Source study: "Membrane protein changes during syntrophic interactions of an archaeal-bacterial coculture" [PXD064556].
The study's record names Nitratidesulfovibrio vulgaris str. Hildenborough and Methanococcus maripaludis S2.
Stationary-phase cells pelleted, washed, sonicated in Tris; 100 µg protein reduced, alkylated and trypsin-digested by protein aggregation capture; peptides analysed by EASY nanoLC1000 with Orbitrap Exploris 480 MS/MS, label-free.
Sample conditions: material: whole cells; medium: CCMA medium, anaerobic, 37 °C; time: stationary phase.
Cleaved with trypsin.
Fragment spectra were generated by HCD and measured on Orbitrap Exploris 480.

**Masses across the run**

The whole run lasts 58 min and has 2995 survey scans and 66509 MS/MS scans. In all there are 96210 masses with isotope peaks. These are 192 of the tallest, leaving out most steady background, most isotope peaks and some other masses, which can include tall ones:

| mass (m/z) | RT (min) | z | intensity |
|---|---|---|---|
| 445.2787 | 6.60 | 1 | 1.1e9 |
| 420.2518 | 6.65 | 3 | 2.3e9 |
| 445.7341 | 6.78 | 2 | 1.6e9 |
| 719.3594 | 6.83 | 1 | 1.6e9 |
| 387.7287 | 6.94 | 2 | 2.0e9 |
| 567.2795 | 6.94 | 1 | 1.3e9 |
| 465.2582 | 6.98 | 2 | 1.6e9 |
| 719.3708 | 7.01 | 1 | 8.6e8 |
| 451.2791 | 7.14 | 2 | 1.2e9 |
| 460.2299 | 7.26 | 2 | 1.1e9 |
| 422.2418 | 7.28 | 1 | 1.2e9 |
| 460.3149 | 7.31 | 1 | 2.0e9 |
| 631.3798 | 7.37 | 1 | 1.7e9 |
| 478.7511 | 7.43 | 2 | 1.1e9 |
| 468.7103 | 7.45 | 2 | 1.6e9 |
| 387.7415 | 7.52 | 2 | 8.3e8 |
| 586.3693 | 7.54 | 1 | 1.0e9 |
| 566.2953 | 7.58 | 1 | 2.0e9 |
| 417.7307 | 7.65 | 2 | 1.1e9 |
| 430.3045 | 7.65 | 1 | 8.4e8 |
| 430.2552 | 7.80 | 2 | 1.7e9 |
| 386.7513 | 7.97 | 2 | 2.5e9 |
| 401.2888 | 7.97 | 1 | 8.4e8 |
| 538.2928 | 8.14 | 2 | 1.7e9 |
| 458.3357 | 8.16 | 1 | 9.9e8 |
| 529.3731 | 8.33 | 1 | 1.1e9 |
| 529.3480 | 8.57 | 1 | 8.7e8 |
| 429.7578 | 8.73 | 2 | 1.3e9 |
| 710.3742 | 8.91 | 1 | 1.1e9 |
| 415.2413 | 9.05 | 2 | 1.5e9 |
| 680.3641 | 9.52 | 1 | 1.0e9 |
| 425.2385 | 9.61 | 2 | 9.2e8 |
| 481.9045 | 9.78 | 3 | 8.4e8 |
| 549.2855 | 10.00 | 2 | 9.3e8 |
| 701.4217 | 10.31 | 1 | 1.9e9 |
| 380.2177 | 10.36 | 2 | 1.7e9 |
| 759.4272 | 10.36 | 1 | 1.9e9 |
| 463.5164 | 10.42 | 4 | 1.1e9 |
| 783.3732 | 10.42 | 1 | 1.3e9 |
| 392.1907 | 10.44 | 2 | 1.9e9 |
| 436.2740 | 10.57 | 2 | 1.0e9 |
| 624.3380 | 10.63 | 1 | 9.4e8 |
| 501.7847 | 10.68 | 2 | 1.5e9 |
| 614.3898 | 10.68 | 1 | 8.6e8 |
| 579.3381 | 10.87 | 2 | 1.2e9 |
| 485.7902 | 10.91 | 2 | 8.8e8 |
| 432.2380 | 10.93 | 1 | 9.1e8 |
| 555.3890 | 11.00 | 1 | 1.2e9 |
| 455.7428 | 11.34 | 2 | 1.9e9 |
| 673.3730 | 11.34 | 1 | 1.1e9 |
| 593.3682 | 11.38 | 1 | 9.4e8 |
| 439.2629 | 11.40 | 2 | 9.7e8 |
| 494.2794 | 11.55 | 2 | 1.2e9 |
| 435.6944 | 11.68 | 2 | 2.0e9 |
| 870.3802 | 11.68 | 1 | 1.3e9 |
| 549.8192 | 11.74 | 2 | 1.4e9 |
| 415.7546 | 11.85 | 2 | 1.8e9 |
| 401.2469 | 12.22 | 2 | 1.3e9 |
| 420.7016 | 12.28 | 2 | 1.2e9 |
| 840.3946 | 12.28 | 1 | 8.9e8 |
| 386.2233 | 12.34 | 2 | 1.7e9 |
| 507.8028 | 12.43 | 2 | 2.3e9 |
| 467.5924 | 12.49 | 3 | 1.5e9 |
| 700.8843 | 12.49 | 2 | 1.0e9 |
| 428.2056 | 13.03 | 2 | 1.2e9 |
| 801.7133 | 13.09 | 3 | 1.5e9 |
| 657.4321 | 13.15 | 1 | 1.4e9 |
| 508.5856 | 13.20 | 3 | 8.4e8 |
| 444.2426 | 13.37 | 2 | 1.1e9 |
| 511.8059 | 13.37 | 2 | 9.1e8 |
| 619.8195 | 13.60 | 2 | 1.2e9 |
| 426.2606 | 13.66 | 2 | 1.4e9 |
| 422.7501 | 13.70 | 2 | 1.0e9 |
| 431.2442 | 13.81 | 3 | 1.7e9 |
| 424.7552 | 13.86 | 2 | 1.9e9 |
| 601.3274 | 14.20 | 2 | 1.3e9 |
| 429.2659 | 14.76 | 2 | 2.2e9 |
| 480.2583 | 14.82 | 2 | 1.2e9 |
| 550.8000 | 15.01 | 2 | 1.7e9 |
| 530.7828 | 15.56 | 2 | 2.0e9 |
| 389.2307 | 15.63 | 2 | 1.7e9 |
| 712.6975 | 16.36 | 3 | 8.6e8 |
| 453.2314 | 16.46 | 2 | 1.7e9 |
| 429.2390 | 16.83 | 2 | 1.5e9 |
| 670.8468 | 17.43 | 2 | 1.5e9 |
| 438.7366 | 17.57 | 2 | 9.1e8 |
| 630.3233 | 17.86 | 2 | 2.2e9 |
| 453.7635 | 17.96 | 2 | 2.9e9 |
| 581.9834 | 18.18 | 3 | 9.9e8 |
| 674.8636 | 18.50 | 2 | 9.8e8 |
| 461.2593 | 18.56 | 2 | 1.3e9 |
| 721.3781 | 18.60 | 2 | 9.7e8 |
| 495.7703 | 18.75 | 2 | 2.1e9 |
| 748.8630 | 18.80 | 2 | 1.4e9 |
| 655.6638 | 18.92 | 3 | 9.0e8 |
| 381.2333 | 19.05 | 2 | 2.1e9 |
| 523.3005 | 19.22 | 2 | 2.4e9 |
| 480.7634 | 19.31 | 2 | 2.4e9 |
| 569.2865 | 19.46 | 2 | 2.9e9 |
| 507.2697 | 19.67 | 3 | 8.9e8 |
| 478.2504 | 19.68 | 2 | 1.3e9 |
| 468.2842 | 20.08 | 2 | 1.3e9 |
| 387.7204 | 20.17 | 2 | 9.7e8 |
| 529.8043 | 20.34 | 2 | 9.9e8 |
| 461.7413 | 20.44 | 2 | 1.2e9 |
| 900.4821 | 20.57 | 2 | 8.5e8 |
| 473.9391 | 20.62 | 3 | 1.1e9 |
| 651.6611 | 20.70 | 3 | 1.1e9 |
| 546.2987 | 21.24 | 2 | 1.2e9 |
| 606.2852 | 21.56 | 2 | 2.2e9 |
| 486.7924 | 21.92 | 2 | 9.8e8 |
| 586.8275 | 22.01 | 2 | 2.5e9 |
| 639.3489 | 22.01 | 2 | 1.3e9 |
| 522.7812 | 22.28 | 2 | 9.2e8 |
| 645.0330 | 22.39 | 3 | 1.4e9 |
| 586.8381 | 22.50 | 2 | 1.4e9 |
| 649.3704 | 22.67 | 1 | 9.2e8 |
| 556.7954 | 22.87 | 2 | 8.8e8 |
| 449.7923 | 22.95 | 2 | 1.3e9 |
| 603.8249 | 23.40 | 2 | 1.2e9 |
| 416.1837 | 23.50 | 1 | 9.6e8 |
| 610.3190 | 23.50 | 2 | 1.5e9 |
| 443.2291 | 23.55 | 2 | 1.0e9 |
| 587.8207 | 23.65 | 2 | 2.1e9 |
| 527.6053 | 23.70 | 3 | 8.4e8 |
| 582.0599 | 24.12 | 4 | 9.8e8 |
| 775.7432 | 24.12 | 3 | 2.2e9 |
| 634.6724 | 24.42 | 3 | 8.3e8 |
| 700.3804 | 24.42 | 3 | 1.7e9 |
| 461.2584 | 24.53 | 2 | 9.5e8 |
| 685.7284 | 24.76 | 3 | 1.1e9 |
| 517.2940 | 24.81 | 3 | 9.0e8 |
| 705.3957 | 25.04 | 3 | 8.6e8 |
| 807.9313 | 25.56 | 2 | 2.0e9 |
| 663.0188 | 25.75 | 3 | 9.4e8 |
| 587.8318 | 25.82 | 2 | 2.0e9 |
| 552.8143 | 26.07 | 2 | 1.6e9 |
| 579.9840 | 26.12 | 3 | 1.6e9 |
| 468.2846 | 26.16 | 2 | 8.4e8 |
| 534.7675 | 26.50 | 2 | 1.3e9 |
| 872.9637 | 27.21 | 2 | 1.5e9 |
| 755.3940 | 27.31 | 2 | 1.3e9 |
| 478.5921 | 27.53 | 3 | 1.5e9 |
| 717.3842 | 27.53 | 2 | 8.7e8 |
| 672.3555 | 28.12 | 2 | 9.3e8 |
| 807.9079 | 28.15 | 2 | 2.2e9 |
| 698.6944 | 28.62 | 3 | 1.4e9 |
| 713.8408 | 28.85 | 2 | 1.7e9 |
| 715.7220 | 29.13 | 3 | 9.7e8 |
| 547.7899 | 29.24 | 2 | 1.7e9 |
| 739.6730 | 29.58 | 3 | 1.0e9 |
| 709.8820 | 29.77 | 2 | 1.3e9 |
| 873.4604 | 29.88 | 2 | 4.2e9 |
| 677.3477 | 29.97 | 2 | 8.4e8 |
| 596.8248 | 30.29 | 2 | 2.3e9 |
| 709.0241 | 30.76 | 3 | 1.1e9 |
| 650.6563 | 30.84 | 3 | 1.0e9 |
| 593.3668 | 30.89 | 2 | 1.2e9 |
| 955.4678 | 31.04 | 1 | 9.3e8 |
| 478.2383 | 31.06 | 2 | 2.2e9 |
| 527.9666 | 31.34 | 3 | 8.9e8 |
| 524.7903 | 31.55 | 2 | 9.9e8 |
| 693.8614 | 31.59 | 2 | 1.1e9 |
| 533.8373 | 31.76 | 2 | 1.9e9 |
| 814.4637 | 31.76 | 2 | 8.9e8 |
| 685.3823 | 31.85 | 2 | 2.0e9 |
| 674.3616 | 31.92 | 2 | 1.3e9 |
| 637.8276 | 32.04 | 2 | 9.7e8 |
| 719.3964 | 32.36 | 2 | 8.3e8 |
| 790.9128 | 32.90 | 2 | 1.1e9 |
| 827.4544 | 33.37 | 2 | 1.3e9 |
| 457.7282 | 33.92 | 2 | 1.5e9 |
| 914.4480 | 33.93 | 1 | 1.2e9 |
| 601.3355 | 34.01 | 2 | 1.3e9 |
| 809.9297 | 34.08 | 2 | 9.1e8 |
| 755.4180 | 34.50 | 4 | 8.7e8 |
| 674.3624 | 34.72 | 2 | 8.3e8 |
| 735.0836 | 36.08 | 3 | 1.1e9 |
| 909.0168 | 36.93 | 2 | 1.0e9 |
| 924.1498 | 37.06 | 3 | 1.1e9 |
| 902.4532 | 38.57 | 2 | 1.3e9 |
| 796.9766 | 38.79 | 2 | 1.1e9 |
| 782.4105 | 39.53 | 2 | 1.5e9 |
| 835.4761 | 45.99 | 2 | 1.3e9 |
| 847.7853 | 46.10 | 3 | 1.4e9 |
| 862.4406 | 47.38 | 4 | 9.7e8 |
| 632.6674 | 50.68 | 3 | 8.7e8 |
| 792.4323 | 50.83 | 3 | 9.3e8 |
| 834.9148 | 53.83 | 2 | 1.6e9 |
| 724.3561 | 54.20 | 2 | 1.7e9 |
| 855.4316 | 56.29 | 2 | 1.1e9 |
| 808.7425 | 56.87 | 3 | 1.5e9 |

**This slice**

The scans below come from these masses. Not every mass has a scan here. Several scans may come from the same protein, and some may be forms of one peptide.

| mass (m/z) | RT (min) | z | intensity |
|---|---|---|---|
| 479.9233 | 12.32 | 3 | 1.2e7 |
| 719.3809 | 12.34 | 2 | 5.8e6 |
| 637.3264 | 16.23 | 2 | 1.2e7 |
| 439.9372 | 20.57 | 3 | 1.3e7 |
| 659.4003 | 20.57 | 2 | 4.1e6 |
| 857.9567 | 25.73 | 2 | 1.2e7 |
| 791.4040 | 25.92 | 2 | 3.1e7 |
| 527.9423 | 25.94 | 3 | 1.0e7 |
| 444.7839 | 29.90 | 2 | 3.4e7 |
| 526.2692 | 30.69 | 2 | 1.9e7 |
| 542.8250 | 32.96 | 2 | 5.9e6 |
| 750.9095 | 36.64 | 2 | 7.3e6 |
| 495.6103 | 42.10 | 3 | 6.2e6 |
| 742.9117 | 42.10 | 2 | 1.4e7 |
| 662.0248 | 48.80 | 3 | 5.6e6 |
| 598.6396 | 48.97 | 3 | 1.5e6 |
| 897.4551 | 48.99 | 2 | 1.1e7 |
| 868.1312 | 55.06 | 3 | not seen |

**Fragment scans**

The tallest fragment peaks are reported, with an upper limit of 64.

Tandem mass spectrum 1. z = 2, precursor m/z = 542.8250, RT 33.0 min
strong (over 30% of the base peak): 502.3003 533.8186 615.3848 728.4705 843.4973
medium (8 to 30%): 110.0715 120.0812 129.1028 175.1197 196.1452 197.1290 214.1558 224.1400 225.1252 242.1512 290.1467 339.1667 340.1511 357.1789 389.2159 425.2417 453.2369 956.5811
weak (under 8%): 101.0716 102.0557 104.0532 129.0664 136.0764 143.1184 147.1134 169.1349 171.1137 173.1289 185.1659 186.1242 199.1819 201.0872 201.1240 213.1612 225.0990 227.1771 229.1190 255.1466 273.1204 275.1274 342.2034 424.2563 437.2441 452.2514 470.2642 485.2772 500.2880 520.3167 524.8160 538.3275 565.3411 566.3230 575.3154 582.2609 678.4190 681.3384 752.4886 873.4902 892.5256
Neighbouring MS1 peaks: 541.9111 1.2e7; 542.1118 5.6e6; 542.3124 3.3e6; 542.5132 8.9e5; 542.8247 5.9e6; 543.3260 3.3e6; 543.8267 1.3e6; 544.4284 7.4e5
Top candidate: QLDLILVDR (confident, 99%)
Peaks accounted for: 101.0716: a1+, 175.1197: y1+, 185.1659: internal LV-CO, 199.1819: internal LI-CO, 201.1240: internal LD-CO, 213.1612: internal LV, 214.1558: a2+, 224.1400: b2-H2O+, 225.1252: b2-NH3+, 227.1771: internal LI, 229.1190: internal LD, 242.1512: b2+, 273.1204: y2-NH3+, 290.1467: y2+, 339.1667: b3-H2O+, 340.1511: b3-NH3+, 342.2034: internal LDL, 357.1789: b3+, 389.2159: y3+, 452.2514: b4-H2O+, 453.2369: b4-NH3+, 470.2642: b4+, 485.2772: y4-NH3+, 502.3003: y4+, 533.8186: p-H2O++, 565.3411: b5-H2O+, 566.3230: b5-NH3+, 615.3848: y5+, 678.4190: b6-H2O+, 728.4705: y6+, 843.4973: y7+, 892.5256: b8-H2O+, 956.5811: y8+

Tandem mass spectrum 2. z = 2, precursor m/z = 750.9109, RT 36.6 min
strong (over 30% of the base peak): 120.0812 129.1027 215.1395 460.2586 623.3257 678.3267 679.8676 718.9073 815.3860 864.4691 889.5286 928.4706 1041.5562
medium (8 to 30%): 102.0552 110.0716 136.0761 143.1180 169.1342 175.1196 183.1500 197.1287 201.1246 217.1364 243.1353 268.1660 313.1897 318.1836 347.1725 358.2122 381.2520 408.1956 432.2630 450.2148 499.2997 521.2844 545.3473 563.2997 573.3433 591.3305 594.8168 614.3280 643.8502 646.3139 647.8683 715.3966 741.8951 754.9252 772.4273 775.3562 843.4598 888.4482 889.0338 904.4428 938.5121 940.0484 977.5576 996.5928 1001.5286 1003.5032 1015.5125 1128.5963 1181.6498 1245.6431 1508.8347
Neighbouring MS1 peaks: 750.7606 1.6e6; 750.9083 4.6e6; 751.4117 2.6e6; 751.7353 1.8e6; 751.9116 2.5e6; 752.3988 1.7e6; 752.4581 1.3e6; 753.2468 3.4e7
Top candidate: AALGFLLHDLGM(ox)AR (confident, 99%)
Peaks accounted for: 110.0716: H immonium, 120.0812: F immonium, 175.1196: y1+, 313.1897: b4+, 318.1836: internal LGF, 408.1956: y7++, 432.2630: a5+, 450.2148: y4+, 460.2586: b5+, 499.2997: y5-CH4SO+, 521.2844: y9++, 545.3473: a6+, 563.2997: y5+, 573.3433: b6+, 591.3305: y11-CH4SO++, 594.8168: y10++, 614.3280: y11-H2O++, 623.3257: y11++, 647.8683: y12-CH4SO++, 678.3267: y6+, 679.8676: y12++, 718.9073: p-CH4SO++, 741.8951: p-H2O++, 815.3860: y7+, 864.4691: y8-CH4SO+, 928.4706: y8+, 938.5121: b9+, 977.5576: y9-CH4SO+, 1041.5562: y9+, 1181.6498: y11-CH4SO+, 1245.6431: y11+

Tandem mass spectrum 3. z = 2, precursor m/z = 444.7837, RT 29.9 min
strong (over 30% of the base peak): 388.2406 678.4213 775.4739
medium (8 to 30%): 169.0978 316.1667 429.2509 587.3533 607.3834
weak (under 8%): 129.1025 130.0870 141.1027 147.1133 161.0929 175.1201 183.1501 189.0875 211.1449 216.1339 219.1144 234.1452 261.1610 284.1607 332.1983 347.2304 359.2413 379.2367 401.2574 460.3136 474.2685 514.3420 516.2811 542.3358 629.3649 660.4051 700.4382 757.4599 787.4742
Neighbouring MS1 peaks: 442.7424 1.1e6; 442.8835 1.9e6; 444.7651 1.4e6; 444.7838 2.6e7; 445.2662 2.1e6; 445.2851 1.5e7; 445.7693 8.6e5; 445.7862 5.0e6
Top candidate: IPAFILSK (confident, 99%)
Peaks accounted for: 129.1025: y1-H2O+, 130.0870: y1-NH3+, 141.1027: internal PA-CO, 147.1133: y1+, 169.0978: internal PA, 183.1501: a2+, 211.1449: b2+, 216.1339: y2-H2O+, 219.1144: internal AF, 234.1452: y2+, 261.1610: internal FI, 316.1667: internal PAF, 332.1983: internal AFI, 347.2304: y3+, 379.2367: y7-H2O++, 388.2406: y7++, 401.2574: a4+, 429.2509: b4+, 460.3136: y4+, 514.3420: a5+, 542.3358: b5+, 607.3834: y5+, 629.3649: internal PAFILS, 660.4051: y6-H2O+, 678.4213: y6+, 757.4599: y7-H2O+, 775.4739: y7+
Probable co-eluting peptide: TSLLDAIR (2+), giving 175.1201: y1+, 189.0875: b2+, 359.2413: y3+, 474.2685: y4+, 587.3533: y5+, 700.4382: y6+, 787.4742: y7+

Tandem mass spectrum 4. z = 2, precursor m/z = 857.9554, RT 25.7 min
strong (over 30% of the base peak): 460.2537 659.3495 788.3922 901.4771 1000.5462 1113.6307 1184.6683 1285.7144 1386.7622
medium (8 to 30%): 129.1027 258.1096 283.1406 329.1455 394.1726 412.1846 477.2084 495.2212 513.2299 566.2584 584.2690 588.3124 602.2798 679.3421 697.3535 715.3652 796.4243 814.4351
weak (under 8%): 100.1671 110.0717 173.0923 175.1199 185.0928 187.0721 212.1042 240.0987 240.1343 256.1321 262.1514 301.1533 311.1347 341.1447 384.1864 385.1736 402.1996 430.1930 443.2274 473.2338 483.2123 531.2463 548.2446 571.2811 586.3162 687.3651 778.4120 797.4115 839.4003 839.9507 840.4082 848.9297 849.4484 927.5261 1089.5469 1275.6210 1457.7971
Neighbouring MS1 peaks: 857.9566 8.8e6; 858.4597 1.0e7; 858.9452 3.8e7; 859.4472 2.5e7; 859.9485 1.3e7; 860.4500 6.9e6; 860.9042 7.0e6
Top candidate: EGAATTALVLEAQPTRS (confident, 99%)
Peaks accounted for: 173.0923: internal AT, 187.0721: b2+, 240.0987: b3-H2O+, 258.1096: b3+, 262.1514: y2+, 301.1533: a4+, 311.1347: b4-H2O+, 329.1455: b4+, 402.1996: a5+, 412.1846: b5-H2O+, 430.1930: b5+, 443.2274: y4-NH3+, 460.2537: y4+, 513.2299: b6-H2O+, 531.2463: b6+, 571.2811: y5-NH3+, 584.2690: b7-H2O+, 588.3124: y5+, 602.2798: b7+, 659.3495: y6+, 687.3651: a8+, 697.3535: b8-H2O+, 715.3652: b8+, 788.3922: y7+, 796.4243: b9-H2O+, 814.4351: b9+, 849.4484: p-NH3++, 901.4771: y8+, 927.5261: b10+, 1000.5462: y9+, 1113.6307: y10+, 1184.6683: y11+, 1285.7144: y12+, 1386.7622: y13+, 1457.7971: y14+

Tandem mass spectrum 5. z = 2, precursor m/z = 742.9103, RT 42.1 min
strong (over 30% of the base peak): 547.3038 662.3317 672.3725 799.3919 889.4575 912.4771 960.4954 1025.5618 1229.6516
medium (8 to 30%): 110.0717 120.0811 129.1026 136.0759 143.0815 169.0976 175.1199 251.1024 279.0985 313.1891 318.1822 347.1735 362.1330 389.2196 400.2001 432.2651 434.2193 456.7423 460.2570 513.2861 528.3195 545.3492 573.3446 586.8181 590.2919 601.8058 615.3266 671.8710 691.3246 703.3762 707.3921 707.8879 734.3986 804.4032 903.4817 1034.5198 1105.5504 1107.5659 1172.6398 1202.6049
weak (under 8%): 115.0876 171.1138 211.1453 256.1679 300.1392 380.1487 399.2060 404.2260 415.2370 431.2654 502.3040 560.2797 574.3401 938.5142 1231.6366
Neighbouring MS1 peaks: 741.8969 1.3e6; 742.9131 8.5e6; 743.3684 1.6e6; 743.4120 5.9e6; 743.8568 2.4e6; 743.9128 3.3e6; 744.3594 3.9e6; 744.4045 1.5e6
Compared with scan 2, this peptide measures about 16.00 Da lighter. Shared peaks include scan 2's b4+, b5+, b6+, b9+ and y1+. Shifted by that mass, divided by the ion's charge: scan 2's y4+ to 434.2193, y5+ to 547.3038, y6+ to 662.3317, y7+ to 799.3919, y7++ to 400.2001.
Top candidate: AALGFLLHDLGMAR (confident, 99%)
Peaks accounted for: 110.0717: H immonium, 115.0876: a2+, 120.0811: F immonium, 143.0815: b2+, 175.1199: y1+, 256.1679: b3+, 313.1891: b4+, 318.1822: internal LGF, 389.2196: internal ALGF, 400.2001: y7++, 431.2654: internal LGFL, 432.2651: a5+, 434.2193: y4+, 456.7423: y8++, 460.2570: b5+, 513.2861: y9++, 545.3492: a6+, 547.3038: y5+, 573.3446: b6+, 586.8181: y10++, 615.3266: y11++, 662.3317: y6+, 671.8710: y12++, 672.3725: y12++ iso1, 707.3921: y13++, 707.8879: y13++ iso1, 734.3986: p-NH3++, 799.3919: y7+, 912.4771: y8+, 938.5142: b9+, 1025.5618: y9+, 1172.6398: y10+, 1229.6516: y11+
Probable co-eluting peptide: LGLPAMVLMENAAR (2+), giving 171.1138: b2+, 560.2797: y5+, 691.3246: y6+, 804.4032: y7+, 903.4817: y8+, 1034.5198: y9+, 1105.5504: y10+, 1202.6049: y11+

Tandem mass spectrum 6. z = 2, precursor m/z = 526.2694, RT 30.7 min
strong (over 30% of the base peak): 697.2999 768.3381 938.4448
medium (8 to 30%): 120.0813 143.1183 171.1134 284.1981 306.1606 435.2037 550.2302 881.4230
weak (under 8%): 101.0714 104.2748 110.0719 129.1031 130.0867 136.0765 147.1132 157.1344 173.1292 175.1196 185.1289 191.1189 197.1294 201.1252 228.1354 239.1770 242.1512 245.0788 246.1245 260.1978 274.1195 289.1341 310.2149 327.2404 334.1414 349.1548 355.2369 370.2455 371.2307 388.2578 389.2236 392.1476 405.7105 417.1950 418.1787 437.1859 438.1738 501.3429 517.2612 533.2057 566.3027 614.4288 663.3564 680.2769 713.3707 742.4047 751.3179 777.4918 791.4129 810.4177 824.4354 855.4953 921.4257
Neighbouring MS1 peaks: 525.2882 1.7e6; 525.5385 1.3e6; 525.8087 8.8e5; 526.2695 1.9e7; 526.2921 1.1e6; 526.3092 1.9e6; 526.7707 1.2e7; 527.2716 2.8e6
Top candidate: LGLAFDEMR (confident, 99%)
Peaks accounted for: 120.0813: F immonium, 143.1183: a2+, 157.1344: internal LA-CO, 171.1134: b2+, 175.1196: y1+, 185.1289: internal LA, 242.1512: internal GLA, 245.0788: internal DE, 284.1981: b3+, 289.1341: y2-NH3+, 306.1606: y2+, 327.2404: a4+, 334.1414: internal AFD, 349.1548: y5++, 355.2369: b4+, 392.1476: internal FDE, 417.1950: y3-H2O+, 418.1787: y3-NH3+, 435.2037: y3+, 517.2612: p-H2O++, 533.2057: y4-NH3+, 550.2302: y4+, 680.2769: y5-NH3+, 697.2999: y5+, 751.3179: y6-NH3+, 768.3381: y6+, 881.4230: y7+, 921.4257: y8-NH3+, 938.4448: y8+

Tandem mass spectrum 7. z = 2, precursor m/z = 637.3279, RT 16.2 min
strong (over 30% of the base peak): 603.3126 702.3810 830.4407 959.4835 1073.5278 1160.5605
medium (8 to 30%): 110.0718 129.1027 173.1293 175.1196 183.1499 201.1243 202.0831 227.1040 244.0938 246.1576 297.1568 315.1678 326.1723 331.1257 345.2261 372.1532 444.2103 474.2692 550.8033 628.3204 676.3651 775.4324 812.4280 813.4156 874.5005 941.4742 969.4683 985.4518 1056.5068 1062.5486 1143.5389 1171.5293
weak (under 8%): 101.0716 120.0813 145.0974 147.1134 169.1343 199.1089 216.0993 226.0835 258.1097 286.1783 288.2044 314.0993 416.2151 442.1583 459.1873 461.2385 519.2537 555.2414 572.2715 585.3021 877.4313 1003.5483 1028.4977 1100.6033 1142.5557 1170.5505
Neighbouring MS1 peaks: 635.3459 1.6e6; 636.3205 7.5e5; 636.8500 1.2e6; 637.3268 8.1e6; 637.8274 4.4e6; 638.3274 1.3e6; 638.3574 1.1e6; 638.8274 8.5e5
Top candidate: LSNEQVEEVAR (confident, 99%)
Peaks accounted for: 101.0716: Q immonium, 173.1293: a2+, 175.1196: y1+, 201.1243: b2+, 202.0831: internal SN, 216.0993: internal NE-CO, 226.0835: internal NE-H2O, 244.0938: internal NE, 246.1576: y2+, 258.1097: internal EQ, 297.1568: b3-H2O+, 315.1678: b3+, 331.1257: internal SNE, 345.2261: y3+, 372.1532: internal NEQ, 416.2151: a4+, 444.2103: b4+, 459.1873: internal SNEQ, 474.2692: y4+, 555.2414: b5-NH3+, 572.2715: b5+, 585.3021: y5-H2O+, 603.3126: y5+, 628.3204: p-H2O++, 702.3810: y6+, 812.4280: y7-H2O+, 813.4156: y7-NH3+, 830.4407: y7+, 941.4742: y8-H2O+, 959.4835: y8+, 1028.4977: b9+, 1056.5068: y9-NH3+, 1073.5278: y9+, 1142.5557: y10-H2O+, 1143.5389: y10-NH3+, 1160.5605: y10+

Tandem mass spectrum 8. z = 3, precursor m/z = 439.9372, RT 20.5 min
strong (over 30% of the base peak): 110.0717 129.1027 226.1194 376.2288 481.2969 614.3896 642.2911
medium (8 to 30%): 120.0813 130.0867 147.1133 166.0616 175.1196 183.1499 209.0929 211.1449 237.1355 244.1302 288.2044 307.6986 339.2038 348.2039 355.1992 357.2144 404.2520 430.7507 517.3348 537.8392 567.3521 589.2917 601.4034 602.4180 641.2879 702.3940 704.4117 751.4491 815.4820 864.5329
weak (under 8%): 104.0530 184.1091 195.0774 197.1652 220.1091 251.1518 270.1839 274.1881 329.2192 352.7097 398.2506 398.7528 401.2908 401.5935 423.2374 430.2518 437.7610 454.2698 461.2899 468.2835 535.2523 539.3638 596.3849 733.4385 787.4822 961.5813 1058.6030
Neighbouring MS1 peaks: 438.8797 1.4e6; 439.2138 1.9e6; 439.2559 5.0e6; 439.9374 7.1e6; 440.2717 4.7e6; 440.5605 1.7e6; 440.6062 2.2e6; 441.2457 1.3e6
Top candidate: DKIPLHPLSGIK (confident, 99%)
Peaks accounted for: 110.0717: H immonium, 129.1027: y1-H2O+, 130.0867: y1-NH3+, 147.1133: y1+, 183.1499: internal IP-CO, 211.1449: internal IP, 226.1194: b2-H2O+, 244.1302: b2+, 251.1518: internal LH, 307.6986: y6++, 329.2192: a3+, 339.2038: b3-H2O+, 348.2039: internal PLH, 352.7097: b6++, 355.1992: internal PLSG, 357.2144: b3+, 376.2288: y7++, 401.5935: y11+++, 404.2520: y4+, 454.2698: b4+, 461.2899: internal IPLH, 468.2835: internal PLSGI, 481.2969: y9++, 517.3348: y5+, 537.8392: y10++, 567.3521: b5+, 596.3849: y6-H2O+, 614.3896: y6+, 704.4117: b6+, 733.4385: y7-H2O+, 751.4491: y7+, 864.5329: y8+, 961.5813: y9+, 1058.6030: b10+

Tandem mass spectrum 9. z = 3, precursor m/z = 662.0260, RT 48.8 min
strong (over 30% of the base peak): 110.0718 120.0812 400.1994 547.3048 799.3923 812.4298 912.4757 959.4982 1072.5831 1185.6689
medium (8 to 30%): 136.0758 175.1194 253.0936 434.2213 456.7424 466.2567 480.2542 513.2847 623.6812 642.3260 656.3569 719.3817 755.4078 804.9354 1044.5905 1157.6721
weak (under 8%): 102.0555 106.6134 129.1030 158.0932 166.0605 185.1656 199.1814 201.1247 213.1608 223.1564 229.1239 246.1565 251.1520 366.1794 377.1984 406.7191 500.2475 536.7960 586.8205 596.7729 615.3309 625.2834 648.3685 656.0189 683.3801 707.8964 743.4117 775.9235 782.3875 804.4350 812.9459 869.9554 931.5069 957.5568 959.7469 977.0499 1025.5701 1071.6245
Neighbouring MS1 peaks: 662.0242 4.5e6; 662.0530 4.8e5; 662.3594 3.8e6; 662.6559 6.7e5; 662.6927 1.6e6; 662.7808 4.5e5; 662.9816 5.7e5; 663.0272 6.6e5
Relative to scan 5, this peptide measures about 499.25 Da heavier. Shared peaks include scan 5's y7+, y7++, y8+, y8++, y9+, y9++, y10++ and y11++. Shifted by that mass: that scan's b2+ to 642.3260 (b6+ here), b3+ to 755.4078 (b7+ here), b4+ to 812.4298 (b8+ here), b5+ to 959.4982 (b9+ here), b6+ to 1072.5831 (b10+ here).
Top candidate: DLDRAALGFLLHDLGMAR (confident, 99%)
Peaks accounted for: 110.0718: H immonium, 120.0812: F immonium, 158.0932: y1-NH3+, 175.1194: y1+, 201.1247: a2+, 223.1564: internal LH-CO, 246.1565: y2+, 251.1520: internal LH, 253.0936: internal HD, 366.1794: internal LHD, 377.1984: y3+, 400.1994: y7++, 406.7191: b8++, 434.2213: y4+, 456.7424: y8++, 480.2542: b9++, 500.2475: b4+, 513.2847: y9++, 536.7960: b10++, 547.3048: y5+, 586.8205: y10++, 615.3309: y11++, 623.6812: y17+++, 642.3260: b6+, 656.0189: p-H2O+++, 656.3569: p-H2O+++ iso1, 719.3817: b13++, 755.4078: b7+, 775.9235: b14++, 799.3923: y7+, 804.4350: b15++, 804.9354: b15++ iso1, 812.4298: b8+, 869.9554: b16++, 912.4757: y8+, 931.5069: a9+, 959.4982: b9+, 1025.5701: y9+, 1044.5905: a10+, 1072.5831: b10+, 1157.6721: a11+, 1185.6689: b11+

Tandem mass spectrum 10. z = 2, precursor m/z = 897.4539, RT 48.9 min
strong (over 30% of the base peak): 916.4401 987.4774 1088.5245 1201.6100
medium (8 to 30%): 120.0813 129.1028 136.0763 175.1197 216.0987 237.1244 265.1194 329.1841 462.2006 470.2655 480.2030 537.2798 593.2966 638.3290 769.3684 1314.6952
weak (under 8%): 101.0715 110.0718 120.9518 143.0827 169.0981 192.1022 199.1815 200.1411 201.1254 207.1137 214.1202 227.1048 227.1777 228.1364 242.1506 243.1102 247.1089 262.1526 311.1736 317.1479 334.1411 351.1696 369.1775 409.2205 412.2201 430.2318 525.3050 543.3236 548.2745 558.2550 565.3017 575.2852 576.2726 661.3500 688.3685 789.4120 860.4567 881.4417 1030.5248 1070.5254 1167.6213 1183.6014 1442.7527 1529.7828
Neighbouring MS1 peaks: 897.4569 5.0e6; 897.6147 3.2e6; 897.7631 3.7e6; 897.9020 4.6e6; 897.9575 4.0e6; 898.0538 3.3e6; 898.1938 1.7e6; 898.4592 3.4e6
Top candidate: YTSQLLTAFMTGAFSR (confident, 99%)
Peaks accounted for: 101.0715: Q immonium, 120.0813: F immonium, 136.0763: Y immonium, 175.1197: y1+, 199.1815: internal LL-CO, 216.0987: internal SQ, 227.1777: internal LL, 237.1244: a2+, 242.1506: internal QL, 247.1089: b2-H2O+, 262.1526: y2+, 265.1194: b2+, 311.1736: internal SQL-H2O, 317.1479: internal TSQ, 329.1841: internal SQL, 334.1411: b3-H2O+, 409.2205: y3+, 430.2318: internal TSQL, 462.2006: b4-H2O+, 537.2798: y5+, 565.3017: a5+, 575.2852: b5-H2O+, 576.2726: b5-NH3+, 593.2966: b5+, 638.3290: y6+, 688.3685: b6-H2O+, 769.3684: y7+, 789.4120: b7-H2O+, 860.4567: b8-H2O+, 916.4401: y8+, 987.4774: y9+, 1088.5245: y10+, 1183.6014: y11-H2O+, 1201.6100: y11+, 1314.6952: y12+, 1442.7527: y13+, 1529.7828: y14+

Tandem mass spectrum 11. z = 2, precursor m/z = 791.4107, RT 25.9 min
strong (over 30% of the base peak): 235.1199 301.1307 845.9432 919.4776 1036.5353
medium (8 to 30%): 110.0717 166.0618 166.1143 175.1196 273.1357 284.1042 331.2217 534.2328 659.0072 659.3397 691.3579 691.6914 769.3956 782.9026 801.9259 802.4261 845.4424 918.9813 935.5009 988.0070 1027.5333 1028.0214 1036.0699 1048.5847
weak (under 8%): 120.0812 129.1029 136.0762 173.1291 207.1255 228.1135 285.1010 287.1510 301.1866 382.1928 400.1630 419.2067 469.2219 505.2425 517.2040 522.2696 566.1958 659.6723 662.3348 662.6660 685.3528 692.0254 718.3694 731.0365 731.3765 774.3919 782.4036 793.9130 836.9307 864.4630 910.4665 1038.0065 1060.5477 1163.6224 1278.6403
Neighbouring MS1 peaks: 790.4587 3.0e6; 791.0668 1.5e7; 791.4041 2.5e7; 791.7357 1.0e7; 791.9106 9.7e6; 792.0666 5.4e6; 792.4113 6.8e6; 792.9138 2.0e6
Top candidate: FRDDIAQLTPYSR (confident, 99%)
Peaks accounted for: 120.0812: F immonium, 136.0762: Y immonium, 175.1196: y1+, 287.1510: b2-NH3+, 419.2067: b3+, 505.2425: y4-NH3+, 517.2040: b4-NH3+, 522.2696: y4+, 534.2328: b4+, 782.4036: p-H2O++, 782.9026: p-NH3++, 864.4630: y7+, 935.5009: y8+, 1048.5847: y9+, 1060.5477: b9+, 1163.6224: y10+, 1278.6403: y11+

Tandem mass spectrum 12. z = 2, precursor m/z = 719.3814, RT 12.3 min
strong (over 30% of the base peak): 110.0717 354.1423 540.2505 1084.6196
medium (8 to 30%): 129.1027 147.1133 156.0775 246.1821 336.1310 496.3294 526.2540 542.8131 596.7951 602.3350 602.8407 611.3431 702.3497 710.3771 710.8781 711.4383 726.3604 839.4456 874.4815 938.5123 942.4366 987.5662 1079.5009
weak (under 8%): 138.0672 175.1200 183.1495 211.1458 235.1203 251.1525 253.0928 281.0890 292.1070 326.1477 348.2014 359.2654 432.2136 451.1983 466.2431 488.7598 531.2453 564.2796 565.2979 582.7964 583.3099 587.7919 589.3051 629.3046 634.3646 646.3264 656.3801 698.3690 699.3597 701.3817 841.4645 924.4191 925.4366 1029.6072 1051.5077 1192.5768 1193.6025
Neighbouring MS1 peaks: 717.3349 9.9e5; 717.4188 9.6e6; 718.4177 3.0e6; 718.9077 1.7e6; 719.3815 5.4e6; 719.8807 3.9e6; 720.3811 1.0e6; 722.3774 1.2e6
Top candidate: TDHPIYSQHIVK (confident, 99%)
Peaks accounted for: 110.0717: H immonium, 129.1027: y1-H2O+, 147.1133: y1+, 183.1495: internal PI-CO, 211.1458: internal PI, 235.1203: internal HP, 246.1821: y2+, 251.1525: internal HI, 253.0928: internal DH, 326.1477: a3+, 336.1310: b3-H2O+, 348.2014: internal HPI, 354.1423: b3+, 359.2654: y3+, 451.1983: b4+, 466.2431: internal SQHI, 496.3294: y4+, 531.2453: b9-H2O++, 540.2505: b9++, 542.8131: y9++, 564.2796: b5+, 587.7919: b10-H2O++, 596.7951: b10++, 602.3350: y10-H2O++, 602.8407: y10-H2O++ iso1, 611.3431: y10++, 646.3264: b11++, 710.3771: p-H2O++, 710.8781: p-H2O++ iso1, 726.3604: internal PIYSQH, 874.4815: y7+, 924.4191: b8-H2O+, 942.4366: b8+, 987.5662: y8+, 1079.5009: b9+, 1084.6196: y9+, 1192.5768: b10+

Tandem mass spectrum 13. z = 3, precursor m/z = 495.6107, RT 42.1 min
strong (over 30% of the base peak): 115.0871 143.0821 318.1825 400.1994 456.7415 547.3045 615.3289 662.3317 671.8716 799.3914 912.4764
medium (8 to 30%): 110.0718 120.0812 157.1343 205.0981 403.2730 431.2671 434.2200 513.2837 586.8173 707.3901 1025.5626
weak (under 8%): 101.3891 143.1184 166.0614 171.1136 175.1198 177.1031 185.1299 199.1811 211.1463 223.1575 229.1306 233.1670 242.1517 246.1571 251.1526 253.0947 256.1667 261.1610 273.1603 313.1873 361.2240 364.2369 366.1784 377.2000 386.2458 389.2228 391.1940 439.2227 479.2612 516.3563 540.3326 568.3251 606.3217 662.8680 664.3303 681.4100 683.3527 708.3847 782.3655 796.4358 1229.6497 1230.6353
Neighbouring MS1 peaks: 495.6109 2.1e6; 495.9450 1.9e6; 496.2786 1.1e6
Same neutral mass as scan 5, in a different charge state and at about the same time. Shared peaks include that scan's y8++, y9+, y9++, y10++, y11+, y11++, y12++ and y13++.
Top candidate: AALGFLLHDLGMAR (confident, 99%)
Peaks accounted for: 110.0718: H immonium, 115.0871: a2+, 120.0812: F immonium, 143.0821: b2+, 143.1184: internal LG-CO, 157.1343: internal AL-CO, 171.1136: internal LG, 175.1198: y1+, 177.1031: internal GF-CO, 185.1299: internal AL, 205.0981: internal GF, 223.1575: internal LH-CO, 229.1306: y2-NH3+, 233.1670: internal FL-CO, 242.1517: internal ALG, 246.1571: y2+, 251.1526: internal LH, 253.0947: internal HD, 256.1667: b3+, 261.1610: internal FL, 313.1873: b4+, 318.1825: internal LGF, 364.2369: internal LLH, 366.1784: internal LHD, 377.2000: y3+, 389.2228: internal ALGF, 391.1940: y7-H2O++, 400.1994: y7++, 431.2671: internal LGFL, 434.2200: y4+, 456.7415: y8++, 479.2612: internal LLHD, 513.2837: y9++, 547.3045: y5+, 586.8173: y10++, 606.3217: y11-H2O++, 615.3289: y11++, 662.3317: y6+, 662.8680: y12-H2O++, 671.8716: y12++, 707.3901: y13++, 782.3655: y7-NH3+, 799.3914: y7+, 912.4764: y8+, 1025.5626: y9+, 1229.6497: y11+

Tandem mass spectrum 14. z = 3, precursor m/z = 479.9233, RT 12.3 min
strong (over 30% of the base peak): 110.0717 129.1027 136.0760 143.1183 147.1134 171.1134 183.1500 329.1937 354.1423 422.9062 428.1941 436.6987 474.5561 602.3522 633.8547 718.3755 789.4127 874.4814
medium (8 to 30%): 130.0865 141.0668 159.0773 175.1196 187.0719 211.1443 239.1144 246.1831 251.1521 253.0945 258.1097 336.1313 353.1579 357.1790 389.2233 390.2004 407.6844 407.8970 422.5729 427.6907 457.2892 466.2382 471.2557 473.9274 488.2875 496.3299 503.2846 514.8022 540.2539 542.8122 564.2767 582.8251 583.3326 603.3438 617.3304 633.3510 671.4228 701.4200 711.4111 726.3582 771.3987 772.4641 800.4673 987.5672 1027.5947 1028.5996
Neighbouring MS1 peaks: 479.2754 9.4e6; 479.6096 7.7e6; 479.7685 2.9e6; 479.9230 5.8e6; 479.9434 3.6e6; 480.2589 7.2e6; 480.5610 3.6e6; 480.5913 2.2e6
Same neutral mass as scan 12, in a different charge state and at about the same time. The peaks in common include scan 12's b5+, b9++, y1+, y2+, y4+, y7+, y8+ and y9++.
Top candidate: TDHPIYSQHIVK (confident, 99%)
Peaks accounted for: 110.0717: H immonium, 129.1027: y1-H2O+, 130.0865: y1-NH3+, 136.0760: Y immonium, 147.1134: y1+, 246.1831: y2+, 336.1313: b3-H2O+, 353.1579: internal SQH, 354.1423: b3+, 407.6844: b7++, 407.8970: y10+++, 496.3299: y4+, 540.2539: b9++, 542.8122: y9++, 564.2767: b5+, 711.4111: y6+, 726.3582: internal PIYSQH, 874.4814: y7+, 987.5672: y8+

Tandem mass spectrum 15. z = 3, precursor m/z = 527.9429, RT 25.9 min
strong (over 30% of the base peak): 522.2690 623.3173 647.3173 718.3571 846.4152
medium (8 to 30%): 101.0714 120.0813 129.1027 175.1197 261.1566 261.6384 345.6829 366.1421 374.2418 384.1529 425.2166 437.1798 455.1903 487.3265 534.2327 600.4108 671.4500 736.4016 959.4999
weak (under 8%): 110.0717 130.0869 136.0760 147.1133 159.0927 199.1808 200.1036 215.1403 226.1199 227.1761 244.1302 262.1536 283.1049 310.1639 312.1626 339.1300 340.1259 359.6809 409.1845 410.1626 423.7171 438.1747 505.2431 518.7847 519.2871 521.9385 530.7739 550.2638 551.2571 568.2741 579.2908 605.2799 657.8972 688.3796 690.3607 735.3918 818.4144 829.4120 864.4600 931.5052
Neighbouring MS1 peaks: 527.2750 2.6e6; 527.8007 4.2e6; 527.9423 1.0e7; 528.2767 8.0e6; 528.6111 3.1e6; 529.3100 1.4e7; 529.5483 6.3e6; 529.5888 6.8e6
Same neutral mass as scan 11, in a different charge state and at about the same time. Recurring here: that scan's b4+, y1+, y4+ and y7+.
Top candidate: FRDDIAQLTPYSR (confident, 99%)
Peaks accounted for: 101.0714: Q immonium, 120.0813: F immonium, 136.0760: Y immonium, 175.1197: y1+, 200.1036: internal AQ, 215.1403: internal LT, 261.6384: y4++, 262.1536: y2+, 312.1626: y5++, 359.6809: b6++, 425.2166: y3+, 505.2431: y4-NH3+, 521.9385: p-H2O+++, 522.2690: y4+, 530.7739: b9++, 534.2327: b4+, 623.3173: y5+, 647.3173: b5+, 690.3607: a6+, 718.3571: b6+, 736.4016: y6+, 818.4144: a7+, 846.4152: b7+, 864.4600: y7+, 931.5052: a8+, 959.4999: b8+

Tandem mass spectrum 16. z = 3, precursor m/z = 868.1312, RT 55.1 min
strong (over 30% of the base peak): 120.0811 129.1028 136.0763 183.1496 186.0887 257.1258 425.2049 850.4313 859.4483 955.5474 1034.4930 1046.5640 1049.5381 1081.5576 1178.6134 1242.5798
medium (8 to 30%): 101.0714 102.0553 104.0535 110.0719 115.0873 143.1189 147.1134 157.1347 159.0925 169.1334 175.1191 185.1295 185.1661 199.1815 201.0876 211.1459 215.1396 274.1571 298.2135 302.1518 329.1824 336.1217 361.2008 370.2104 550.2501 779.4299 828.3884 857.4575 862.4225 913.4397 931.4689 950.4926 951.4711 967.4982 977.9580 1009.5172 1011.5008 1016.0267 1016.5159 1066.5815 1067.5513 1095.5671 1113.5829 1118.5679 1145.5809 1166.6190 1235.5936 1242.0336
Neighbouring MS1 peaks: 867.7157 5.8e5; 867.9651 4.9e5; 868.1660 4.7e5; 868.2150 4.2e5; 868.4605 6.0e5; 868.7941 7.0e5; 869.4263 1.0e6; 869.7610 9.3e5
Top candidate: unknown

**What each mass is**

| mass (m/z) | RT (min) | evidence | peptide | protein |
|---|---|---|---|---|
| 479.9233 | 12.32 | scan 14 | TDHPIYSQHIVK | HD domain protein (Q728T7) |
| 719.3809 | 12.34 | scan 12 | TDHPIYSQHIVK | HD domain protein (Q728T7) |
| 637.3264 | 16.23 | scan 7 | LSNEQVEEVAR | HD domain protein (Q728T7) |
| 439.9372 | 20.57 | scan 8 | DKIPLHPLSGIK | HD domain protein (Q728T7) |
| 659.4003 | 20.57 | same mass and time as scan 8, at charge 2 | DKIPLHPLSGIK | HD domain protein (Q728T7) |
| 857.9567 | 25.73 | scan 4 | EGAATTALVLEAQPTRS | HD domain protein (Q728T7) |
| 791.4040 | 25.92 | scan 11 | FRDDIAQLTPYSR | HD domain protein (Q728T7) |
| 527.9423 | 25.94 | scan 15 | FRDDIAQLTPYSR | HD domain protein (Q728T7) |
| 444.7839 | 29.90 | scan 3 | IPAFILSK | HD domain protein (Q728T7) |
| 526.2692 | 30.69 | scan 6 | LGLAFDEMR | HD domain protein (Q728T7) |
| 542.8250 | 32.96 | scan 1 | QLDLILVDR | HD domain protein (Q728T7) |
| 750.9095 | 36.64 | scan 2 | AALGFLLHDLGM(ox)AR | HD domain protein (Q728T7) |
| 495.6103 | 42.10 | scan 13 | AALGFLLHDLGMAR | HD domain protein (Q728T7) |
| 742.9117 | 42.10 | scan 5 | AALGFLLHDLGMAR | HD domain protein (Q728T7) |
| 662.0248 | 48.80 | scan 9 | DLDRAALGFLLHDLGMAR | HD domain protein (Q728T7) |
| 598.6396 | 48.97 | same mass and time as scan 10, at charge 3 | YTSQLLTAFMTGAFSR | HD domain protein (Q728T7) |
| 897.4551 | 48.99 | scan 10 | YTSQLLTAFMTGAFSR | HD domain protein (Q728T7) |
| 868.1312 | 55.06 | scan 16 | unknown | - |

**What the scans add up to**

- Scans 1, 2, 3, 4, 5, 6, 7, 8, 9, 10, 11, 12, 13, 14 and 15: 11 peptides of HD domain protein (DVU_2515, Q728T7, Nitratidesulfovibrio vulgaris). These scans cover residues 39-51, 56-66, 78-98, 190-215, 225-236, 241-249 and 319-351 of its 351 residues.